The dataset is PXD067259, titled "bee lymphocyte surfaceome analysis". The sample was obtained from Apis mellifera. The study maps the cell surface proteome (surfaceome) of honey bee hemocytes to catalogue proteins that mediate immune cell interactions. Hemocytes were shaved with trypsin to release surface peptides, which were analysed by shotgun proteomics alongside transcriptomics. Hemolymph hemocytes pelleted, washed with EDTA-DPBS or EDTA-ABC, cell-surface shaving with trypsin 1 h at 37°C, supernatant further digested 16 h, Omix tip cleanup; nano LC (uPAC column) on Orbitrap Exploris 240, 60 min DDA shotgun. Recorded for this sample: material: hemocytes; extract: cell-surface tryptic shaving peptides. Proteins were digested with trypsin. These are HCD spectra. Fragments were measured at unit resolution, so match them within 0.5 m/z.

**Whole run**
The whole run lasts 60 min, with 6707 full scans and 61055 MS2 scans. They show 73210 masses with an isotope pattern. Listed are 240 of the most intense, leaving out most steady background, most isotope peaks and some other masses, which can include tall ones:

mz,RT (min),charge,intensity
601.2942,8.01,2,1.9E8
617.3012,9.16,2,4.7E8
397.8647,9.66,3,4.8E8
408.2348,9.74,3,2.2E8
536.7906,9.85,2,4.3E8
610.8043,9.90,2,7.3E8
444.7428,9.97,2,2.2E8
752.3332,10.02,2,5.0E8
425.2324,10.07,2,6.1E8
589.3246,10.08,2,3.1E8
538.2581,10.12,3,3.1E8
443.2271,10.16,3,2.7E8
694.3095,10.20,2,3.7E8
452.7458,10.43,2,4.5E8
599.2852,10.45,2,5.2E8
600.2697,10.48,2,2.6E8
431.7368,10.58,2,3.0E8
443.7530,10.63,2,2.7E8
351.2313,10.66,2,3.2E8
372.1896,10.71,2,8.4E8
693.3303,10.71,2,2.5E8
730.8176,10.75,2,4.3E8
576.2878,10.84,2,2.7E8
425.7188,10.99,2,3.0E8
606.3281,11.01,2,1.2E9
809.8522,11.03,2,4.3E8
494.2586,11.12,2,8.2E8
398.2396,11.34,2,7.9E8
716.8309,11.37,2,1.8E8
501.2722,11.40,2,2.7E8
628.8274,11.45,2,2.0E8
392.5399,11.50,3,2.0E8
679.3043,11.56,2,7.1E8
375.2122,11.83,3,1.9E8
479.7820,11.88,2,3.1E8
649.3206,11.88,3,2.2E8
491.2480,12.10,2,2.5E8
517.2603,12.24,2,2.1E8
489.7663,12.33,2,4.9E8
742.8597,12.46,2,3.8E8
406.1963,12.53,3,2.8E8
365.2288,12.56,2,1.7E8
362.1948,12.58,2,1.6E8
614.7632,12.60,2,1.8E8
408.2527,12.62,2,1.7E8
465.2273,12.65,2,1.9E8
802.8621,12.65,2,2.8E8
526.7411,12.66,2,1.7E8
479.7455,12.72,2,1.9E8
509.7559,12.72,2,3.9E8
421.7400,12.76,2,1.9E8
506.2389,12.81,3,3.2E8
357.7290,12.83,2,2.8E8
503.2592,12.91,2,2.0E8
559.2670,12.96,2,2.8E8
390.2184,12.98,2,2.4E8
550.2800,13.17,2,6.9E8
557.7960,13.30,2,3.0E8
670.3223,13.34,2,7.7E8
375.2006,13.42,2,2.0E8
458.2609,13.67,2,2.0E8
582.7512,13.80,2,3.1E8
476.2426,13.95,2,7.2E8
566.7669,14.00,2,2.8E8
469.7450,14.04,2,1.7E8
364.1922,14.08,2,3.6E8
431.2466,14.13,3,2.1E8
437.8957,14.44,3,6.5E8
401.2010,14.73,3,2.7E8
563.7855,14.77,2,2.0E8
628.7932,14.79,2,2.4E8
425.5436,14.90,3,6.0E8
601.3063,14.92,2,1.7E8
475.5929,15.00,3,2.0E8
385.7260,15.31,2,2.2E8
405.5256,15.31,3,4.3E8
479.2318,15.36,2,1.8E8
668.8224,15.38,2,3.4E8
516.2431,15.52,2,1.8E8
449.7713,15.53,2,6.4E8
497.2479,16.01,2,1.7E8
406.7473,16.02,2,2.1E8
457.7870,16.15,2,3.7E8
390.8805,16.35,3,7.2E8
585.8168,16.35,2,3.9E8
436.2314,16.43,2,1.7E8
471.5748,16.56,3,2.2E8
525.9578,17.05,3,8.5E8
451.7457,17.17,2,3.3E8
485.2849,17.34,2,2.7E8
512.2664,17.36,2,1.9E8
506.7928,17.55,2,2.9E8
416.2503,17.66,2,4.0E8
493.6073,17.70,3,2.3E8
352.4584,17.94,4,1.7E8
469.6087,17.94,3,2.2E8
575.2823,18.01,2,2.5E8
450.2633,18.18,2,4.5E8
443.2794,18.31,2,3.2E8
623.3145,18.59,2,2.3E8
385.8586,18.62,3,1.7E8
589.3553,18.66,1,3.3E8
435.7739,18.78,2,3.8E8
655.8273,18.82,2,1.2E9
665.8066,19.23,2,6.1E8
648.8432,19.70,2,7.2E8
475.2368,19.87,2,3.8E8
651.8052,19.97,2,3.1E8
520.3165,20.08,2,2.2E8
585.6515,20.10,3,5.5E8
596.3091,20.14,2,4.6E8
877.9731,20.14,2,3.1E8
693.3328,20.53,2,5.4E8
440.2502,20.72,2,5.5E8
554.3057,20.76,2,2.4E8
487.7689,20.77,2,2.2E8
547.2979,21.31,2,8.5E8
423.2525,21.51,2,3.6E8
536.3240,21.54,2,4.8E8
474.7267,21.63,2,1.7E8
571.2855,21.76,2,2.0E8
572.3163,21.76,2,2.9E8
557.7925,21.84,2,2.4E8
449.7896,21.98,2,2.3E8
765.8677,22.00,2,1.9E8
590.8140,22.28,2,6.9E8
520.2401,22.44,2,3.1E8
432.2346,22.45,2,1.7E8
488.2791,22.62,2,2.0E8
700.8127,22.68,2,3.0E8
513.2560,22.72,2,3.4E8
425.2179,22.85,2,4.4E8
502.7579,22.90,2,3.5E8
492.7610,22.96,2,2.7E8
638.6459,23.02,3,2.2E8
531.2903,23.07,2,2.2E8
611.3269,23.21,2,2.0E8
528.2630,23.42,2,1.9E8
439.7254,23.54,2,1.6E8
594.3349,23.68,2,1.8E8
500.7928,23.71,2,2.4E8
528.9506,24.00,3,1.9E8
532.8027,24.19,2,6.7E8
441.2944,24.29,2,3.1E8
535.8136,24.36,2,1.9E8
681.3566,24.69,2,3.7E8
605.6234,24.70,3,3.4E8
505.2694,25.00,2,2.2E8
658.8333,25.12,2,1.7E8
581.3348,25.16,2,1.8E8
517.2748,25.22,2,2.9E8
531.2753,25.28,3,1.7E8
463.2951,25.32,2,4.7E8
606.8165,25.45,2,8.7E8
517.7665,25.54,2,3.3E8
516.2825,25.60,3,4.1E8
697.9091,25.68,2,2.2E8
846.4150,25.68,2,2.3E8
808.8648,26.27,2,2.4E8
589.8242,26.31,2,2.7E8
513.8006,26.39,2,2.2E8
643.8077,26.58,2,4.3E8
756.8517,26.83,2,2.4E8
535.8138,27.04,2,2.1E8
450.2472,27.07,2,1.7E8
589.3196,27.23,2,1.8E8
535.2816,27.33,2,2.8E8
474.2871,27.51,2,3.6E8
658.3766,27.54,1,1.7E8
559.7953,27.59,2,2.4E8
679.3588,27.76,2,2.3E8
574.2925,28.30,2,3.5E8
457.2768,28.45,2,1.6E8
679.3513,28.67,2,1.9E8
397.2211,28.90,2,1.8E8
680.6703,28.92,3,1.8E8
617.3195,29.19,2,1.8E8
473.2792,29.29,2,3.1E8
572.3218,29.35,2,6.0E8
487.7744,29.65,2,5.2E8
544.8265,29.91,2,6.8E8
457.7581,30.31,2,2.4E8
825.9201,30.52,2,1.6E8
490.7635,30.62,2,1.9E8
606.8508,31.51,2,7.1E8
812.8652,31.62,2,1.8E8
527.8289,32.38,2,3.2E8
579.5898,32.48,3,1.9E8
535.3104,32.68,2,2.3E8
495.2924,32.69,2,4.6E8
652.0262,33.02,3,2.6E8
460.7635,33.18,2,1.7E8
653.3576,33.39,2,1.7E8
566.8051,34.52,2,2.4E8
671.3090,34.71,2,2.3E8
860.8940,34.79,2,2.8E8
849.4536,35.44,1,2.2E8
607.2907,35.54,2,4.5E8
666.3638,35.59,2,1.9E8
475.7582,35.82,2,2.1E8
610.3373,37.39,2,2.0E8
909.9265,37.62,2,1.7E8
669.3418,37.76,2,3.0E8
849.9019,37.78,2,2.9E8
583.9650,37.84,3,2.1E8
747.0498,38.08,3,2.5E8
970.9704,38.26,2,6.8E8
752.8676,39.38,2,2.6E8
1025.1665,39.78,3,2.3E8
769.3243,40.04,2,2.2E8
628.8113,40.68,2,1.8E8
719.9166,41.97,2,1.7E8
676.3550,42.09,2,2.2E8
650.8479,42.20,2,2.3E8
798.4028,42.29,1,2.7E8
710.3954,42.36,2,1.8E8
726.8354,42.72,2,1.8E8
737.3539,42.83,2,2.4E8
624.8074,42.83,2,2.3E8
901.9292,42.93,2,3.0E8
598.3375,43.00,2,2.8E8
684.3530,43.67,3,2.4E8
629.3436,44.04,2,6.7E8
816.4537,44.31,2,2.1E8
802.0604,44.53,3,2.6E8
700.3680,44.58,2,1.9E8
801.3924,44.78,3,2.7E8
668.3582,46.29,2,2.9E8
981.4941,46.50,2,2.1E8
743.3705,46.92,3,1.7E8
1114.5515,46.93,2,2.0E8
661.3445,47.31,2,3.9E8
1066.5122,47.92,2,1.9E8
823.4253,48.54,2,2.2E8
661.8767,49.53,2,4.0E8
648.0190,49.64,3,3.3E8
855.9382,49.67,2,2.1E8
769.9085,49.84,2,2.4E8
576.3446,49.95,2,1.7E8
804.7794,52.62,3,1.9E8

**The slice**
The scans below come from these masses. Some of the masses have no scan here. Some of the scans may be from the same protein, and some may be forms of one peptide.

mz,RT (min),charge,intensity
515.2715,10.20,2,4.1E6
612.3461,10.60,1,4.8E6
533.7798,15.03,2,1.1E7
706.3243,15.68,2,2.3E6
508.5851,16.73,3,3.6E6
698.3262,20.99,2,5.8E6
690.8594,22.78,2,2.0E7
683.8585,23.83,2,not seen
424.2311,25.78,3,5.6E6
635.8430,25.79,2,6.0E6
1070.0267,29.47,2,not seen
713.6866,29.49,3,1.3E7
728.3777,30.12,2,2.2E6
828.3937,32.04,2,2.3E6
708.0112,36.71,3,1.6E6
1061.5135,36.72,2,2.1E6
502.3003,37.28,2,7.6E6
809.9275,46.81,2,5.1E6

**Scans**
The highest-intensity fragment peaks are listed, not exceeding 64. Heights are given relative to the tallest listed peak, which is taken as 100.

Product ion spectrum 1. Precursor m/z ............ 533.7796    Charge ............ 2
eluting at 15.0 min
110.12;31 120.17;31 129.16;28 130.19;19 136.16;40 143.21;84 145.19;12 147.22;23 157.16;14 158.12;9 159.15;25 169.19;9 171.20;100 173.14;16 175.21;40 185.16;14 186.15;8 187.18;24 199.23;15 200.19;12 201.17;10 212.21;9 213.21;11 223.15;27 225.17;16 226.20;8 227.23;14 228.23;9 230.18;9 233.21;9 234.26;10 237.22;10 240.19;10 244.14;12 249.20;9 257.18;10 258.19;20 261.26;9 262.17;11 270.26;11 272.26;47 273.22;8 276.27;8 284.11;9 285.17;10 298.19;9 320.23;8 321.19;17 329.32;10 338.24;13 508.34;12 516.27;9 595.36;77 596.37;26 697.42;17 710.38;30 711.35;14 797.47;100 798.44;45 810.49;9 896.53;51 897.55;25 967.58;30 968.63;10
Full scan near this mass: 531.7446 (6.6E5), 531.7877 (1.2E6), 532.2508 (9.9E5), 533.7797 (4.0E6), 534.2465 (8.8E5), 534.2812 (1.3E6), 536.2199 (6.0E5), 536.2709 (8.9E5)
Candidate sequences:
#1 VAVSDSGLYR (99%)
Source protein: Basement membrane-specific heparan sulfate proteoglycan core protein isoform X32 (LOC409722, A0A7M7MMJ1)
Ions assigned: y1 +R 175.21 | y2 +Y 338.24 | y4 +GL 508.34 | y5 +S 595.36 | y5++ 298.19 | y6 +D 710.38 | y7 +S 797.47 | y8 +V 896.53 | y9 +A 967.58 | b2 +VA 171.20 | b3 +V 270.26 | y1-H2O 157.16 | y2-H2O 320.23 | y2-NH3 321.19 | a2 143.21 | a4 329.32 | immonium Y 136.16 | y5 isotope 596.37 | y6 isotope 711.35 | y7 isotope 798.44 | y8 isotope 897.55 | y9 isotope 968.63

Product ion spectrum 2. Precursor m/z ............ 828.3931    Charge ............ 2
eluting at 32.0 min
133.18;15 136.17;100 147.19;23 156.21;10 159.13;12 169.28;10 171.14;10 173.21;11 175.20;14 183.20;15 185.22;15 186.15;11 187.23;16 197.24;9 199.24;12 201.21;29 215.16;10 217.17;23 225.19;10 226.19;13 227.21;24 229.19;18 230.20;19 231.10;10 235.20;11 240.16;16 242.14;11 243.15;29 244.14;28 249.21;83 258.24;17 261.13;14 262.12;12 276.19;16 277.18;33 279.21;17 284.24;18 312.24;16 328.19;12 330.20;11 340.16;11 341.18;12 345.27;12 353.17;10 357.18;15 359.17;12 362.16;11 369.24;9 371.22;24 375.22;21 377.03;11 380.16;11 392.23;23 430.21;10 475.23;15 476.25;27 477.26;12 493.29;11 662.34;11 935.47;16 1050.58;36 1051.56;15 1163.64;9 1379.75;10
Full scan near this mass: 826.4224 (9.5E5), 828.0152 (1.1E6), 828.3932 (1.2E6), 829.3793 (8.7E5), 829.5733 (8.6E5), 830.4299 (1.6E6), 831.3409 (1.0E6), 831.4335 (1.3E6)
Candidate sequences:
#1 LYDTIDGSEWTVEK (99%)
Source protein: 5'-3' exoribonuclease 1 (LOC409993, A0A7M7R7P2)
Ions assigned: y1 +K 147.19 | y2 +E 276.19 | y3 +V 375.22 | y4 +T 476.25 | y5 +W 662.34 | y8 +GSE 935.47 | y9 +D 1050.58 | y10 +I 1163.64 | y12 +DT 1379.75 | b2 +LY 277.18 | b3 +D 392.23 | b4 +T 493.29 | b4-H2O 475.23 | a2 249.21 | immonium Y 136.17 | immonium W 159.13 | y4 isotope 477.26 | y9 isotope 1051.56

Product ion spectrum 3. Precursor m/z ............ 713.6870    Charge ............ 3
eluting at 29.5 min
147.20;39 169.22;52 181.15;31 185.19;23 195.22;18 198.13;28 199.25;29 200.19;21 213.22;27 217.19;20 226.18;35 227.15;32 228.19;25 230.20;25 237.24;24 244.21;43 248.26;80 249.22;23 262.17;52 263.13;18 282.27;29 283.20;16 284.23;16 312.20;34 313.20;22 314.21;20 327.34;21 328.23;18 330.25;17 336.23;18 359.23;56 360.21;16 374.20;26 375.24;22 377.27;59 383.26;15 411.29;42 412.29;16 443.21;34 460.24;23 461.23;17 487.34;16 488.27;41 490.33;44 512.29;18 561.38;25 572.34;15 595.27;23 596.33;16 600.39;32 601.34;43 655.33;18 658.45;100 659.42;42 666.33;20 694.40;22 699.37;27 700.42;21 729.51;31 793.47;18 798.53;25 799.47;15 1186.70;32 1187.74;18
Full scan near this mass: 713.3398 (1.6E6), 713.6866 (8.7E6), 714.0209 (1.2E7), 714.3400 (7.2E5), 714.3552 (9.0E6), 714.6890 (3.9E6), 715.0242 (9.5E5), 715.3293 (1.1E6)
Candidate sequences:
#1 QDFNLVVHGGNNDAPAIETK (90%)
Source protein: Basement membrane-specific heparan sulfate proteoglycan core protein isoform X32 (LOC409722, A0A7M7MMJ1)
Ions assigned: y1 +K 147.20 | y2 +T 248.26 | y3 +E 377.27 | y4 +I 490.33 | y5 +A 561.38 | y6 +P 658.45 | y7 +A 729.51 | y12 1186.70 | b2 +QD 244.21 | y2-H2O 230.20 | b2-H2O 226.18 | b3-NH3 374.20 | b4-H2O 487.34 | b4-NH3 488.27 | b5-H2O 600.39 | b5-NH3 601.34 | b6-H2O 699.37 | b7-H2O 798.53 | y3-H2O or b6++ 359.23 | y6 isotope 659.42 | y12 isotope 1187.74

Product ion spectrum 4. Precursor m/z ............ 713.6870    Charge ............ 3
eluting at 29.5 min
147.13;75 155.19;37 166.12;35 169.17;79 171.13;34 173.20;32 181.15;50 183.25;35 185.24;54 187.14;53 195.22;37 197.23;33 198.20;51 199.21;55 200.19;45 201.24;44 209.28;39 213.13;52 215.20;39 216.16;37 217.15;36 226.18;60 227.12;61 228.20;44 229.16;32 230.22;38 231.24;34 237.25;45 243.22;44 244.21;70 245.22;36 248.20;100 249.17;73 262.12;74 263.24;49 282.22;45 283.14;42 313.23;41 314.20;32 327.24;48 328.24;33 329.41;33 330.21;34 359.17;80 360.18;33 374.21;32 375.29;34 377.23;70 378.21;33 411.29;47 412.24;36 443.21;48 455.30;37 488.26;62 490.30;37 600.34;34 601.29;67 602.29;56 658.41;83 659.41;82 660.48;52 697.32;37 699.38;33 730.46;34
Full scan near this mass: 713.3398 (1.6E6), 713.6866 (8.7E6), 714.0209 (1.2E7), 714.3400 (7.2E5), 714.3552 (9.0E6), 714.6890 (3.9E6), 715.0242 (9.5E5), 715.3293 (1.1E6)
Same precursor as scan 3 and at about the same time. Recurring here: scan 3's b2, y1, y2, y3, y4 and y6.
Candidate sequences:
#1 QDFNLVVHGGNNDAPAIETK (90%)
Source protein: Basement membrane-specific heparan sulfate proteoglycan core protein isoform X32 (LOC409722, A0A7M7MMJ1)
Ions assigned: y1 +K 147.13 | y2 +T 248.20 | y3 +E 377.23 | y4 +I 490.30 | y6 +PA 658.41 | b2 +QD 244.21

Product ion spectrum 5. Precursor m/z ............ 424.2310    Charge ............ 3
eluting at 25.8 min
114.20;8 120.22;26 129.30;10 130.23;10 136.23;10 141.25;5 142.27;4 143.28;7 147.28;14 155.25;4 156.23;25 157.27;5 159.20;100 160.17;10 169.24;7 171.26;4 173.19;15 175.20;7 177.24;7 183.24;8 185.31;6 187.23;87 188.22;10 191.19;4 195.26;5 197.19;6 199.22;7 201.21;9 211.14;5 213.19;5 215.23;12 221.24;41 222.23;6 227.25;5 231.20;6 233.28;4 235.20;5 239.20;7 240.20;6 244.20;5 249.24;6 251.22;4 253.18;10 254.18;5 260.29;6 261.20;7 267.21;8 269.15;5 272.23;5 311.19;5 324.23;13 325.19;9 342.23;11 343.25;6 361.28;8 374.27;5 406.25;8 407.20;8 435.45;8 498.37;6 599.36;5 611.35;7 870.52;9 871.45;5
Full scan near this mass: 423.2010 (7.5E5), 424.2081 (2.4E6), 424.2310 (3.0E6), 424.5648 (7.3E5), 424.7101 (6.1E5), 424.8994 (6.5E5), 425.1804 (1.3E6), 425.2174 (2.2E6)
Candidate sequences:
#1 SVTLGEWHTIK (99%)
Source protein: Basement membrane-specific heparan sulfate proteoglycan core protein isoform X32 (LOC409722, A0A7M7MMJ1)
Ions assigned: y1 +K 147.28 | y3 +TI 361.28 | y4 +H 498.37 | y7 +GEW 870.52 | b2 +SV 187.23 | b4++ +TL 201.21 | y1-H2O 129.30 | y1-NH3 130.23 | b2-H2O 169.24 | immonium W 159.20 | y7 isotope 871.45

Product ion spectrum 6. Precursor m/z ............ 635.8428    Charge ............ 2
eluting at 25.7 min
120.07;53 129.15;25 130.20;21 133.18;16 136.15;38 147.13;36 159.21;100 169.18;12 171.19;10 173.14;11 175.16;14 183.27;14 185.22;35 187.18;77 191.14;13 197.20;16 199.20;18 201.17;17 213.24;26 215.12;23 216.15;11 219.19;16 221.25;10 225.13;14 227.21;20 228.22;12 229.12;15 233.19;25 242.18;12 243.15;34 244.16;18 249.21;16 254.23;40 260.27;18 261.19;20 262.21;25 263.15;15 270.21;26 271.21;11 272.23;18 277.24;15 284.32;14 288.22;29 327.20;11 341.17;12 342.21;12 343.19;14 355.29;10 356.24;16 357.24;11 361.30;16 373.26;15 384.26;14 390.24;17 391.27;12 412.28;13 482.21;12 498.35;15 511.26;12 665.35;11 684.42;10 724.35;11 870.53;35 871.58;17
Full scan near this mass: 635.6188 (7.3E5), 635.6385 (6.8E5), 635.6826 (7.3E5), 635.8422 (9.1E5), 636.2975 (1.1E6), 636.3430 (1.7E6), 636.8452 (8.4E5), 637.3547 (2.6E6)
The same neutral mass as scan 5, at another charge and at about the same time. Shared peaks include scan 5's b2, y1, y3, y4 and y7.
Candidate sequences:
#1 SVTLGEWHTIK (99%)
Source protein: Basement membrane-specific heparan sulfate proteoglycan core protein isoform X32 (LOC409722, A0A7M7MMJ1)
Ions assigned: y1 +K 147.13 | y3 +TI 361.30 | y4 +H 498.35 | y5 +W 684.42 | y7 +GE 870.53 | b2 +SV 187.18 | b3 +T 288.22 | y1-H2O 129.15 | b2-H2O 169.18 | b3-H2O 270.21 | a4 373.26 | y2 or a3 260.27 | y7 isotope 871.58

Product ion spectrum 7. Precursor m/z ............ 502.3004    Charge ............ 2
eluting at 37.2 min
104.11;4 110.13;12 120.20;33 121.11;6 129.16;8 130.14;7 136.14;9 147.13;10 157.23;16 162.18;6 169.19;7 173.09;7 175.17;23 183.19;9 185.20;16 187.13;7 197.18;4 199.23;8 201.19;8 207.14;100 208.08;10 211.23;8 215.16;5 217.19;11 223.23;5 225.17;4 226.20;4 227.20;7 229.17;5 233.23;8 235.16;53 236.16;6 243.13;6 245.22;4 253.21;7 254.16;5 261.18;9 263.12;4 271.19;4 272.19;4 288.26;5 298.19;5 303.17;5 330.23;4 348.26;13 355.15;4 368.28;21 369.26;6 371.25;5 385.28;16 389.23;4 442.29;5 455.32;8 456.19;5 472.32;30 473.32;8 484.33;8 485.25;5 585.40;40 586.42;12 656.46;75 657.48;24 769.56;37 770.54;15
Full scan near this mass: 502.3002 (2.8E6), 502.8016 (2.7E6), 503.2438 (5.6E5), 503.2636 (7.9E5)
Candidate sequences:
#1 SFIALSPLR (99%)
Source protein: Basement membrane-specific heparan sulfate proteoglycan core protein isoform X32 (LOC409722, A0A7M7MMJ1)
Ions assigned: y1 +R 175.17 | y2 +L 288.26 | y3 +P 385.28 | y4 +S 472.32 | y5 +L 585.40 | y6 +A 656.46 | y7 +I 769.56 | b2 +SF 235.16 | b3 +I 348.26 | y1-H2O 157.23 | y2-NH3 271.19 | y3-NH3 368.28 | y4-NH3 455.32 | b2-H2O 217.19 | b3-H2O 330.23 | a2 207.14 | immonium F 120.20 | y3-NH3 isotope 369.26 | y4 isotope 473.32 | y5 isotope 586.42 | y6 isotope 657.48 | y7 isotope 770.54

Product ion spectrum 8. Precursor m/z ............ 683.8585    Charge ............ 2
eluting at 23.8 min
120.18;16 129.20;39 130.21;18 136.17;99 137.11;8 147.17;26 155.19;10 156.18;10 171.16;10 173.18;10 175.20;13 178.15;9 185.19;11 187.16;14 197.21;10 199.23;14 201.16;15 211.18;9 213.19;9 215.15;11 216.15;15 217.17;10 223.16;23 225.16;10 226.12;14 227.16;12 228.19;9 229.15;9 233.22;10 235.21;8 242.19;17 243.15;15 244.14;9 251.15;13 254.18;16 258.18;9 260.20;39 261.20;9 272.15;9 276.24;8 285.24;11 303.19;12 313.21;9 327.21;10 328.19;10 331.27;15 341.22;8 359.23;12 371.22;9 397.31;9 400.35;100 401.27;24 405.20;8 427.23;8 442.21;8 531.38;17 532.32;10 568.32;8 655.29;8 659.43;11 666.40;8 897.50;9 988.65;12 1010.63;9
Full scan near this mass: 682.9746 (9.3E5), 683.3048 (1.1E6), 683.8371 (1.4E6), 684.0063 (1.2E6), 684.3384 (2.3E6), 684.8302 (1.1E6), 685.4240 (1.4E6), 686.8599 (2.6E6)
Candidate sequences:
#1 KLEEEVDTYLK (90%)
Source protein: 5'-3' exoribonuclease 1 (LOC409993, A0A7M7R7P2)
Ions assigned: y1 +K 147.17 | y2 +L 260.20 | b2 +KL 242.19 | b3 +E 371.22 | y1-H2O 129.20 | y3-H2O 405.20 | b2-NH3 225.16 | immonium Y 136.17

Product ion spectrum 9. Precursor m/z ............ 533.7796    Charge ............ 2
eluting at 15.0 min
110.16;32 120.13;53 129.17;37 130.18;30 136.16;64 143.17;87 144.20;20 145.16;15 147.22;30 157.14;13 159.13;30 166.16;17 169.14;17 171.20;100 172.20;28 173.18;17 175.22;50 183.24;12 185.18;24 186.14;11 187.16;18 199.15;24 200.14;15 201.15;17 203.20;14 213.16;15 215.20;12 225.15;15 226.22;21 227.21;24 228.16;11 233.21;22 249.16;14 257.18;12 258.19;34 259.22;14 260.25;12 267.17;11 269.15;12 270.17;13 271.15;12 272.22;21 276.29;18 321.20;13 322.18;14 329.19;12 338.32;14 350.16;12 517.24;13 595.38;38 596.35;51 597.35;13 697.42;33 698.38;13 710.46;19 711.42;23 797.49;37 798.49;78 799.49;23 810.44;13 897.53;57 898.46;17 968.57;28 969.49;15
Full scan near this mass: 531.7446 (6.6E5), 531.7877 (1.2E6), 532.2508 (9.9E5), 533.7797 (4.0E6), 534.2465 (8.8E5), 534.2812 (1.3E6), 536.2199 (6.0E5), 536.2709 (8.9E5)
The same precursor as scan 1 and at about the same time. Shared peaks include scan 1's b2, b3, y1, y2, y5, y6 and y7.
Candidate sequences:
#1 VAVSDSGLYR (99%)
Source protein: Basement membrane-specific heparan sulfate proteoglycan core protein isoform X32 (LOC409722, A0A7M7MMJ1)
Ions assigned: y1 +R 175.22 | y2 +Y 338.32 | y5 +SGL 595.38 | y6 +D 710.46 | y7 +S 797.49 | b2 +VA 171.20 | b3 +V 270.17 | y1-H2O 157.14 | y2-NH3 321.20 | b8-H2O 711.42 | a2 143.17 | immonium Y 136.16

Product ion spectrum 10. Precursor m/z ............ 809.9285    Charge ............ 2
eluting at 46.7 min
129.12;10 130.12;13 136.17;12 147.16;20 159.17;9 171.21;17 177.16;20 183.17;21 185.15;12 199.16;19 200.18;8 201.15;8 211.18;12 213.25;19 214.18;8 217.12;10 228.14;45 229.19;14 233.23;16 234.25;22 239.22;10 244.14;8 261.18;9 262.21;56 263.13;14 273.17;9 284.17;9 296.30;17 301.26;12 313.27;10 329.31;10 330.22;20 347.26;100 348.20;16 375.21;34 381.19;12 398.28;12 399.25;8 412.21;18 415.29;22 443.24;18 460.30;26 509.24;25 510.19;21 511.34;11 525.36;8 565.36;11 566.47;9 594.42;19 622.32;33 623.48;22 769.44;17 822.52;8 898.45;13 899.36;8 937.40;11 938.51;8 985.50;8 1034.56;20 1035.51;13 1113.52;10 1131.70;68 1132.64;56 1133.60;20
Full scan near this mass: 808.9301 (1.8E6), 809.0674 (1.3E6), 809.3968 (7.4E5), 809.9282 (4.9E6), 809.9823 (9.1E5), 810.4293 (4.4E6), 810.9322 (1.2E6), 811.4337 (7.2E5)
Candidate sequences:
#1 LGGFLPPDAQIFESK (99%)
Source protein: Basement membrane-specific heparan sulfate proteoglycan core protein isoform X32 (LOC409722, A0A7M7MMJ1)
Ions assigned: y1 +K 147.16 | y2 +S 234.25 | y7 822.52 | y8 +D 937.40 | y9 +P 1034.56 | y10 +P 1131.70 | b2 +LG 171.21 | b3 +G 228.14 | b4 +F 375.21 | y1-H2O 129.12 | y1-NH3 130.12 | y2-NH3 217.12 | a4 347.26 | a5 or y8-H2O++ 460.30 | y8 isotope 938.51 | y9 isotope 1035.51 | y10 isotope 1132.64

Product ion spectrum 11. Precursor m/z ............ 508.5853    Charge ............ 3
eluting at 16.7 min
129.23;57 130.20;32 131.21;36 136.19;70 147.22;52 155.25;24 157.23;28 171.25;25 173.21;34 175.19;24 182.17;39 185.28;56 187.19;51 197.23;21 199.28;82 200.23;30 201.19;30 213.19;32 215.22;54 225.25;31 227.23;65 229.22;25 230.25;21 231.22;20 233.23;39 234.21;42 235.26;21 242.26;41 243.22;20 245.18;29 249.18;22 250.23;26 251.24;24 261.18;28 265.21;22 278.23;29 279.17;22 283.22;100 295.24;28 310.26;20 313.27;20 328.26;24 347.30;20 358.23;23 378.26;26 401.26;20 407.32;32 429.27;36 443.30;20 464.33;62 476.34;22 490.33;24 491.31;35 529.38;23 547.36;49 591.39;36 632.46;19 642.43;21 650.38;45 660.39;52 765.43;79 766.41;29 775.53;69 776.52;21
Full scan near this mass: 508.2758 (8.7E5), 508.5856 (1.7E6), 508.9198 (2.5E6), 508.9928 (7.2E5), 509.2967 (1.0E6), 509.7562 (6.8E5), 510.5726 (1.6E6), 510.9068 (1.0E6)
Candidate sequences:
#1 KEGTMLVDGEGPYK (99%)
Source protein: Basement membrane-specific heparan sulfate proteoglycan core protein isoform X32 (LOC409722, A0A7M7MMJ1)
Ions assigned: y1 +K 147.22 | y2 +Y 310.26 | y3 +P 407.32 | y4 +G 464.33 | y6 +GE 650.38 | y7 +D 765.43 | b5 547.36 | b6 +L 660.39 | y1-H2O 129.23 | b6-H2O 642.43 | a6 or y6-H2O 632.46 | immonium Y 136.19 | y7 isotope 766.41

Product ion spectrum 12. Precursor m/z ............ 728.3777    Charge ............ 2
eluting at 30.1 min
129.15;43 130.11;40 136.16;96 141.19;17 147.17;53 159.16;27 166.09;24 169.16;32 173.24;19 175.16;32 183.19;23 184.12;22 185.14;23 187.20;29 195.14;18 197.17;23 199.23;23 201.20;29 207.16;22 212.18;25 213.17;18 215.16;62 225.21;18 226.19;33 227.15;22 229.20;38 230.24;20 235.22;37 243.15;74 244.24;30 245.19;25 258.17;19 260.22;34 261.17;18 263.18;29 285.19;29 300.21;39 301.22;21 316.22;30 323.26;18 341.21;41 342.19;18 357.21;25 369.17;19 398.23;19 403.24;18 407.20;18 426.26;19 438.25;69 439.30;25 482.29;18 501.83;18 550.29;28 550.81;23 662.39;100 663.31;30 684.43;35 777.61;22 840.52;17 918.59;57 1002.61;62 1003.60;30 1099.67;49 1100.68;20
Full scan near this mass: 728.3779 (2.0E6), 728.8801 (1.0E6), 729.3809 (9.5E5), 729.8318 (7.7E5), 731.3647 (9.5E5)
Candidate sequences:
#1 LENPPQDPSAFLK (99%)
Source protein: 5'-3' exoribonuclease 1 (LOC409993, A0A7M7R7P2)
Ions assigned: y1 +K 147.17 | y2 +L 260.22 | y3 +F 407.20 | y6 +PSA 662.39 | y9 +PQD 1002.61 | y9++ 501.83 | y10 +P 1099.67 | y10++ 550.29 | b2 +LE 243.15 | b3 +N 357.21 | y1-H2O 129.15 | b2-H2O 225.21 | a2 215.16 | a4 426.26 | y6 isotope 663.31 | y9 isotope 1003.60 | y10 isotope 1100.68

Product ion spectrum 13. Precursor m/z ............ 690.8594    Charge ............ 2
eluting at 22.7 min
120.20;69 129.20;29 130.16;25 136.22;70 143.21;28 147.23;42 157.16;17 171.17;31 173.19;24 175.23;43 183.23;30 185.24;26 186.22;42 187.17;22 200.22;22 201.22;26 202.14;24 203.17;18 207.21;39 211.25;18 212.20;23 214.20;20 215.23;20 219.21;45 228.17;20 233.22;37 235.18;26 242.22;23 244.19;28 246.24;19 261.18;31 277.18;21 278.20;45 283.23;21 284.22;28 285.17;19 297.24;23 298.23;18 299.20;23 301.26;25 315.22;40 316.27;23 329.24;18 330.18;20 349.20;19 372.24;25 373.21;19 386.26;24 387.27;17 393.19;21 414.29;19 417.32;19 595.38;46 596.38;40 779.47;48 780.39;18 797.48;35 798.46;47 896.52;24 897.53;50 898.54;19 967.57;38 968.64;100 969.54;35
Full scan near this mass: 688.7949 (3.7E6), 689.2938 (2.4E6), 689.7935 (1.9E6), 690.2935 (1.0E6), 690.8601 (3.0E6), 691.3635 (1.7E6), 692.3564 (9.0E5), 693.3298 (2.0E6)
Relative to scan 1, the neutral mass is about 314.16 Da heavier. Shared peaks include scan 1's y1, y5, y7, y8 and y9.
Candidate sequences:
#1 LSNVAVSDSGLYR (99%)
Source protein: Basement membrane-specific heparan sulfate proteoglycan core protein isoform X32 (LOC409722, A0A7M7MMJ1)
Ions assigned: y1 +R 175.23 | y5 595.38 | y7 +SD 797.48 | y8 +V 896.52 | y9 +A 967.57 | b2 +LS 201.22 | b3 +N 315.22 | b4 +V 414.29 | y1-H2O 157.16 | b2-H2O 183.23 | b3-H2O 297.24 | a2 173.19 | a4 386.26 | immonium Y 136.22

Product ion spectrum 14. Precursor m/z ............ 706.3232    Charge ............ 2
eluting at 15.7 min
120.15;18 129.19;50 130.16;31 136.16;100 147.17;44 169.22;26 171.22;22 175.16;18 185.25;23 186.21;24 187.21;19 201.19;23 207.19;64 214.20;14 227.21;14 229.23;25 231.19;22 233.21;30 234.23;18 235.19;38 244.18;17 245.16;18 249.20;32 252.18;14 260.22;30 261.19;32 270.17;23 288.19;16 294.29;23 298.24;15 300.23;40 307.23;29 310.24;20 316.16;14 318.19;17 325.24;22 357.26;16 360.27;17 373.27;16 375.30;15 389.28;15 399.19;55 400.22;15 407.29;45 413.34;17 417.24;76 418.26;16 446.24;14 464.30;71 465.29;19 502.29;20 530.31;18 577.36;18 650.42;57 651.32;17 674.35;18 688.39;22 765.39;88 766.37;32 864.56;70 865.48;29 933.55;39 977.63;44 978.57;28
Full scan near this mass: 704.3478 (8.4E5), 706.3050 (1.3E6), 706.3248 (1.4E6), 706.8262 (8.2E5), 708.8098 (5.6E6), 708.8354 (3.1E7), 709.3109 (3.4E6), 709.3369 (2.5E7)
Relative to scan 11, the neutral mass is about 112.10 Da lighter. Recurring here: scan 11's y1, y2, y3, y4, y6 and y7.
Candidate sequences:
#1 EGTM[Oxidation]LVDGEGPYK (99%)
Source protein: Basement membrane-specific heparan sulfate proteoglycan core protein isoform X32 (LOC409722, A0A7M7MMJ1)
Ions assigned: y1 +K 147.17 | y2 +Y 310.24 | y3 +P 407.29 | y4 +G 464.30 | y6 +GE 650.42 | y7 +D 765.39 | y8 +V 864.56 | y9 +L 977.63 | b3 +EGT 288.19 | y1-H2O 129.19 | y3-H2O 389.28 | y4-H2O 446.24 | b2-H2O 169.22 | b3-H2O 270.17 | b4-H2O 417.24 | b5-H2O 530.31 | a3 260.22 | immonium Y 136.16 | b4-H2O isotope 418.26 | y4 isotope 465.29 | y6 isotope 651.32 | y7 isotope 766.37 | y8 isotope 865.48 | y9 isotope 978.57

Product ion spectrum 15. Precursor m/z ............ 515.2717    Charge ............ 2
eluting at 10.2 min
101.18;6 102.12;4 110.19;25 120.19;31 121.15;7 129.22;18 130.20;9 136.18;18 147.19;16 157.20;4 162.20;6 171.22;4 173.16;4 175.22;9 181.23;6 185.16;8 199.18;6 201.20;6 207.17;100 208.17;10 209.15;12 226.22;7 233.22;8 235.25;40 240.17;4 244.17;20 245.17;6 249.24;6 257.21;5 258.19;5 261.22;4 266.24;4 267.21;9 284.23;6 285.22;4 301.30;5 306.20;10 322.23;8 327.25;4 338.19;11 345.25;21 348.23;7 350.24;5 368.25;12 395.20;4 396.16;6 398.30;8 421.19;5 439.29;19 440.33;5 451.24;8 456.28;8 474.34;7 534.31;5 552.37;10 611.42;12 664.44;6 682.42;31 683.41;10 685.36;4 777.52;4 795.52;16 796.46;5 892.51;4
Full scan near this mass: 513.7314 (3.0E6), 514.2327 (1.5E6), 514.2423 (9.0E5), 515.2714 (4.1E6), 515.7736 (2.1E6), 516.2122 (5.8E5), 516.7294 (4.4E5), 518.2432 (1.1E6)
Candidate sequences:
#1 SFIAHETPK (99%)
Source protein: Basement membrane-specific heparan sulfate proteoglycan core protein isoform X32 (LOC409722, A0A7M7MMJ1)
Ions assigned: y1 +K 147.19 | y2 +P 244.17 | y3 +T 345.25 | y4 +E 474.34 | y5 +H 611.42 | y5++ 306.20 | y6 +A 682.42 | y7 +I 795.52 | y7++ 398.30 | b2 +SF 235.25 | b3 +I 348.23 | b6 +AHE 685.36 | y1-H2O 129.22 | y2-H2O 226.22 | y3-H2O 327.25 | y4-H2O 456.28 | y6-H2O 664.44 | y7-H2O 777.52 | a2 207.17 | immonium H 110.19 | immonium F 120.19 | y6 isotope 683.41 | y7 isotope 796.46

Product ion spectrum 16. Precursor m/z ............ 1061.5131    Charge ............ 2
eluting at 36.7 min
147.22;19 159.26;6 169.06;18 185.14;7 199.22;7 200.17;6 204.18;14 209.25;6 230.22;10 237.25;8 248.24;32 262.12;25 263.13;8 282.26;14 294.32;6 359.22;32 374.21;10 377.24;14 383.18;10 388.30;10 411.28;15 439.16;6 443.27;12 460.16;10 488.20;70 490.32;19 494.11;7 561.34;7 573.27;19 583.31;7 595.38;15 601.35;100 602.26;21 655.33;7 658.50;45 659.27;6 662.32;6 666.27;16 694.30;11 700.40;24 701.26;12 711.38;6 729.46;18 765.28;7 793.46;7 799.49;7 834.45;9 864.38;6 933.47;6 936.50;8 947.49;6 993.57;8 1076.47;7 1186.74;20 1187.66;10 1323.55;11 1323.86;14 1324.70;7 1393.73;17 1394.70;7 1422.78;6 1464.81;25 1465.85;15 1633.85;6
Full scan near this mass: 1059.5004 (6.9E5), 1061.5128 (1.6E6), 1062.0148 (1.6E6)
Against scan 3, this peptide measures about 17.03 Da lighter. Shared peaks include that scan's y1, y2, y3, y4, y5, y6, y7 and y12.
Candidate sequences:
#1 [Gln->pyro-Glu]-QDFNLVVHGGNNDAPAIETK (99%)
Source protein: Basement membrane-specific heparan sulfate proteoglycan core protein isoform X32 (LOC409722, A0A7M7MMJ1)
Ions assigned: y1 +K 147.22 | y2 +T 248.24 | y3 +E 377.24 | y4 +I 490.32 | y5 +A 561.34 | y6 +P 658.50 | y7 +A 729.46 | y12 1186.74 | y13 +H 1323.86 | y13++ 662.32 | y14 +V 1422.78 | b3 +[Gln->pyro-Glu]-QDF 374.21 | b4 +N 488.20 | b5 +L 601.35 | b6 +V 700.40 | b7 +V 799.49 | b8 +H 936.50 | b9 +G 993.57 | b13 1393.73 | b14 +A 1464.81 | y2-H2O 230.22 | y3-H2O 359.22 | b2-H2O 209.25 | b5-H2O 583.31 | a2 199.22 | a5 573.27 | b5 isotope 602.26 | b6 isotope 701.26 | y12 isotope 1187.66 | y13 isotope 1324.70 | b13 isotope 1394.70 | b14 isotope 1465.85

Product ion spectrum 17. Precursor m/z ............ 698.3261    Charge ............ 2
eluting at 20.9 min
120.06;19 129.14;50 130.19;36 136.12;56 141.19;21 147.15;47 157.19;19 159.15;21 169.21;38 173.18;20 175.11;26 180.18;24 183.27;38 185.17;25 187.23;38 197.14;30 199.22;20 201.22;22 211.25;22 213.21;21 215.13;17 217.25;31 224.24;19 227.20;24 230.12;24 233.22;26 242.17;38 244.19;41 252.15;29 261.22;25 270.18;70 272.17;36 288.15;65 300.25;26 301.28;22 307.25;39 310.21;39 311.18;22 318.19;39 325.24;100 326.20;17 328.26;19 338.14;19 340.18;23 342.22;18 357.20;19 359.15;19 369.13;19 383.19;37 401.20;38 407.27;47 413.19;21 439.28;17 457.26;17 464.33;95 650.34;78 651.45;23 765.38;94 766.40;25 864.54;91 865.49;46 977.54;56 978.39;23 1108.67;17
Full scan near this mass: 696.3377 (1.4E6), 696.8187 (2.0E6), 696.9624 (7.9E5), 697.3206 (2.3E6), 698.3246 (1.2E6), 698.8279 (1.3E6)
Against scan 14, the neutral mass is about 15.99 Da lighter. The peaks in common include that scan's y1, y2, y3, y4, y6, y7, y8 and y9.
Candidate sequences:
#1 EGTMLVDGEGPYK (99%)
Source protein: Basement membrane-specific heparan sulfate proteoglycan core protein isoform X32 (LOC409722, A0A7M7MMJ1)
Ions assigned: y1 +K 147.15 | y2 +Y 310.21 | y3 +P 407.27 | y4 +G 464.33 | y6 +GE 650.34 | y7 +D 765.38 | y7++ 383.19 | y8 +V 864.54 | y9 +L 977.54 | y10 +M 1108.67 | b2 +EG 187.23 | b3 +T 288.15 | y1-H2O 129.14 | b3-H2O 270.18 | b4-H2O 401.20 | a2 159.15 | immonium Y 136.12 | y6 isotope 651.45 | y7 isotope 766.40 | y8 isotope 865.49 | y9 isotope 978.39

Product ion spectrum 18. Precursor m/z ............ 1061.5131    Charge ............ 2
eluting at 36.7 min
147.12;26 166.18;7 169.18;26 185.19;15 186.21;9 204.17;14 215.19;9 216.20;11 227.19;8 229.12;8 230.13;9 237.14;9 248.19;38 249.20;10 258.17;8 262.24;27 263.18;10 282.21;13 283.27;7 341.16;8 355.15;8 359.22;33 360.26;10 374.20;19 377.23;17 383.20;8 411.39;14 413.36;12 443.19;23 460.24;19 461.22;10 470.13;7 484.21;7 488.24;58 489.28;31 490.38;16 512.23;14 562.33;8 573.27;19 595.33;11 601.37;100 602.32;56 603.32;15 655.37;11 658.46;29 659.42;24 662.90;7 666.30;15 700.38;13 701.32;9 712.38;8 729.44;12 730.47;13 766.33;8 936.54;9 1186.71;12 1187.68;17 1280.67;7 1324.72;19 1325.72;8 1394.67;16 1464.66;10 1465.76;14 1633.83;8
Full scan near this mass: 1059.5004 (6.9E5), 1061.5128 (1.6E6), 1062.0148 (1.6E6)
Same precursor as scan 16 and at about the same time. The peaks in common include scan 16's b14, y1, y2, y3, y4, y6, y7 and y12.
Candidate sequences:
#1 [Gln->pyro-Glu]-QDFNLVVHGGNNDAPAIETK (99%)
Source protein: Basement membrane-specific heparan sulfate proteoglycan core protein isoform X32 (LOC409722, A0A7M7MMJ1)
Ions assigned: y1 +K 147.12 | y2 +T 248.19 | y3 +E 377.23 | y4 +I 490.38 | y6 +PA 658.46 | y7 +A 729.44 | y12 1186.71 | b2 +[Gln->pyro-Glu]-QD 227.19 | b3 +F 374.20 | b4 +N 488.24 | b5 +L 601.37 | b6 +V 700.38 | b8 +VH 936.54 | b14 1464.66 | y2-H2O 230.13 | y3-H2O 359.22 | b4-H2O 470.13 | a4 460.24 | a5 573.27

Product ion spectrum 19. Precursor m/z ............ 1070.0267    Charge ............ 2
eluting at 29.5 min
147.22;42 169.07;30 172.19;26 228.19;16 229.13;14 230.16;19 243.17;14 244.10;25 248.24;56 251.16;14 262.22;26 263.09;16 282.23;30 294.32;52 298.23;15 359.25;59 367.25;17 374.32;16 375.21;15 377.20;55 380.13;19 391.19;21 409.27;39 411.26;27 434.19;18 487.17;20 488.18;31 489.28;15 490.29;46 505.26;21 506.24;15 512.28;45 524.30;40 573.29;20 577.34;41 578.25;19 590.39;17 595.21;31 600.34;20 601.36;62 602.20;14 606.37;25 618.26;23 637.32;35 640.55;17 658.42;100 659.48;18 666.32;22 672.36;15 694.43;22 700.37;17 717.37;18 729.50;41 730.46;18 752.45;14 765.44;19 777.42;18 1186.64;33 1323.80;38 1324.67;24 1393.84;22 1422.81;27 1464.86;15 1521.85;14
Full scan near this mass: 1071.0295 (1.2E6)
Same neutral mass as scan 3, in a different charge state and at about the same time. Shared peaks include scan 3's b2, y1, y2, y3, y4, y6, y7 and y12.
Candidate sequences:
#1 QDFNLVVHGGNNDAPAIETK (99%)
Source protein: Basement membrane-specific heparan sulfate proteoglycan core protein isoform X32 (LOC409722, A0A7M7MMJ1)
Ions assigned: y1 +K 147.22 | y2 +T 248.24 | y3 +E 377.20 | y4 +I 490.29 | y6 +PA 658.42 | y7 +A 729.50 | y12 1186.64 | y13 +H 1323.80 | y14 +V 1422.81 | y15 +V 1521.85 | b2 +QD 244.10 | b3 +F 391.19 | b4 +N 505.26 | b5 +L 618.26 | b6 +V 717.37 | y2-H2O 230.16 | y3-H2O 359.25 | y15-H2O++ 752.45 | b3-NH3 374.32 | b4-H2O 487.17 | b4-NH3 488.18 | b5-H2O 600.34 | b5-NH3 601.36 | b6-NH3 700.37 | a5 590.39 | b5-NH3 isotope 602.20 | y6 isotope 659.48 | y7 isotope 730.46 | y13 isotope 1324.67

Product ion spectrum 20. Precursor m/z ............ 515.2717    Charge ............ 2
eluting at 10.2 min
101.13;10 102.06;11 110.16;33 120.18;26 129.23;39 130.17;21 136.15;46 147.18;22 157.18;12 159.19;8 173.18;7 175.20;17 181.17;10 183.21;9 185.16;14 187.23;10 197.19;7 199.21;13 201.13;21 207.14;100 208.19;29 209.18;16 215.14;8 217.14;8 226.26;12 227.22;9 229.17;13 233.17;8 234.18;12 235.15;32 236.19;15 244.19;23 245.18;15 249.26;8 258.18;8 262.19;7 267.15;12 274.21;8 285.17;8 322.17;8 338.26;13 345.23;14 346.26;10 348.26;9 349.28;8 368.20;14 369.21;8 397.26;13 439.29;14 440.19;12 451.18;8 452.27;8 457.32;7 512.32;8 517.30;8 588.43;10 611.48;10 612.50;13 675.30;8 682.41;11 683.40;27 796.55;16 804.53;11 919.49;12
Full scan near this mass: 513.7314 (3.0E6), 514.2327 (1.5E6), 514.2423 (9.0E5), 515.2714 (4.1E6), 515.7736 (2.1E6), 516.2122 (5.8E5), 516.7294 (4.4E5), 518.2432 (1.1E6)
Same precursor as scan 15 and at about the same time. Recurring here: that scan's b2, b3, y1, y2, y3, y5 and y6.
Candidate sequences:
#1 SFIAHETPK (99%)
Source protein: Basement membrane-specific heparan sulfate proteoglycan core protein isoform X32 (LOC409722, A0A7M7MMJ1)
Ions assigned: y1 +K 147.18 | y2 +P 244.19 | y3 +T 345.23 | y5 +HE 611.48 | y6 +A 682.41 | b2 +SF 235.15 | b3 +I 348.26 | y1-H2O 129.23 | y2-H2O 226.26 | y4-NH3 457.32 | b2-H2O 217.14 | a2 207.14 | immonium H 110.16 | immonium F 120.18

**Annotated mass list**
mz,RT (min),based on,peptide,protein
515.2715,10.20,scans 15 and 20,SFIAHETPK,Basement membrane-specific heparan sulfate proteoglycan core protein isoform X32 (A0A7M7MMJ1)
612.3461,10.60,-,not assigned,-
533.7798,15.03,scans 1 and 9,VAVSDSGLYR,Basement membrane-specific heparan sulfate proteoglycan core protein isoform X32 (A0A7M7MMJ1)
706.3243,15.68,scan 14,EGTM[Oxidation]LVDGEGPYK,Basement membrane-specific heparan sulfate proteoglycan core protein isoform X32 (A0A7M7MMJ1)
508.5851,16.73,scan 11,KEGTMLVDGEGPYK,Basement membrane-specific heparan sulfate proteoglycan core protein isoform X32 (A0A7M7MMJ1)
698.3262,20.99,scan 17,EGTMLVDGEGPYK,Basement membrane-specific heparan sulfate proteoglycan core protein isoform X32 (A0A7M7MMJ1)
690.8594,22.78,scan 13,LSNVAVSDSGLYR,Basement membrane-specific heparan sulfate proteoglycan core protein isoform X32 (A0A7M7MMJ1)
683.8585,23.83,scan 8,KLEEEVDTYLK,5'-3' exoribonuclease 1 (A0A7M7R7P2)
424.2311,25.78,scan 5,SVTLGEWHTIK,Basement membrane-specific heparan sulfate proteoglycan core protein isoform X32 (A0A7M7MMJ1)
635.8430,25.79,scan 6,SVTLGEWHTIK,Basement membrane-specific heparan sulfate proteoglycan core protein isoform X32 (A0A7M7MMJ1)
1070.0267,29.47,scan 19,QDFNLVVHGGNNDAPAIETK,Basement membrane-specific heparan sulfate proteoglycan core protein isoform X32 (A0A7M7MMJ1)
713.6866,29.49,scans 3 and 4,QDFNLVVHGGNNDAPAIETK,Basement membrane-specific heparan sulfate proteoglycan core protein isoform X32 (A0A7M7MMJ1)
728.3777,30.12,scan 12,LENPPQDPSAFLK,5'-3' exoribonuclease 1 (A0A7M7R7P2)
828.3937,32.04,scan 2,LYDTIDGSEWTVEK,5'-3' exoribonuclease 1 (A0A7M7R7P2)
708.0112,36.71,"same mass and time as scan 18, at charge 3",[Gln->pyro-Glu]-QDFNLVVHGGNNDAPAIETK,Basement membrane-specific heparan sulfate proteoglycan core protein isoform X32 (A0A7M7MMJ1)
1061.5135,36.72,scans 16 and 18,[Gln->pyro-Glu]-QDFNLVVHGGNNDAPAIETK,Basement membrane-specific heparan sulfate proteoglycan core protein isoform X32 (A0A7M7MMJ1)
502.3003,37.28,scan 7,SFIALSPLR,Basement membrane-specific heparan sulfate proteoglycan core protein isoform X32 (A0A7M7MMJ1)
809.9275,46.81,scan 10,LGGFLPPDAQIFESK,Basement membrane-specific heparan sulfate proteoglycan core protein isoform X32 (A0A7M7MMJ1)

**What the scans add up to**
- Scans 1, 3, 4, 5, 6, 7, 9, 10, 11, 13, 14, 15, 16, 17, 18, 19 and 20: 9 peptides of Basement membrane-specific heparan sulfate proteoglycan core protein isoform X32 (LOC409722, A0A7M7MMJ1). These scans cover residues 3248-3260, 3272-3291, 3318-3332, 3378-3386, 3448-3458, 3464-3477 and 3632-3640 of its 4164 residues.
- Scans 2, 8 and 12: 3 peptides of 5'-3' exoribonuclease 1 (LOC409993, A0A7M7R7P2). These scans cover residues 745-758, 1040-1050 and 1295-1307 of its 1633 residues.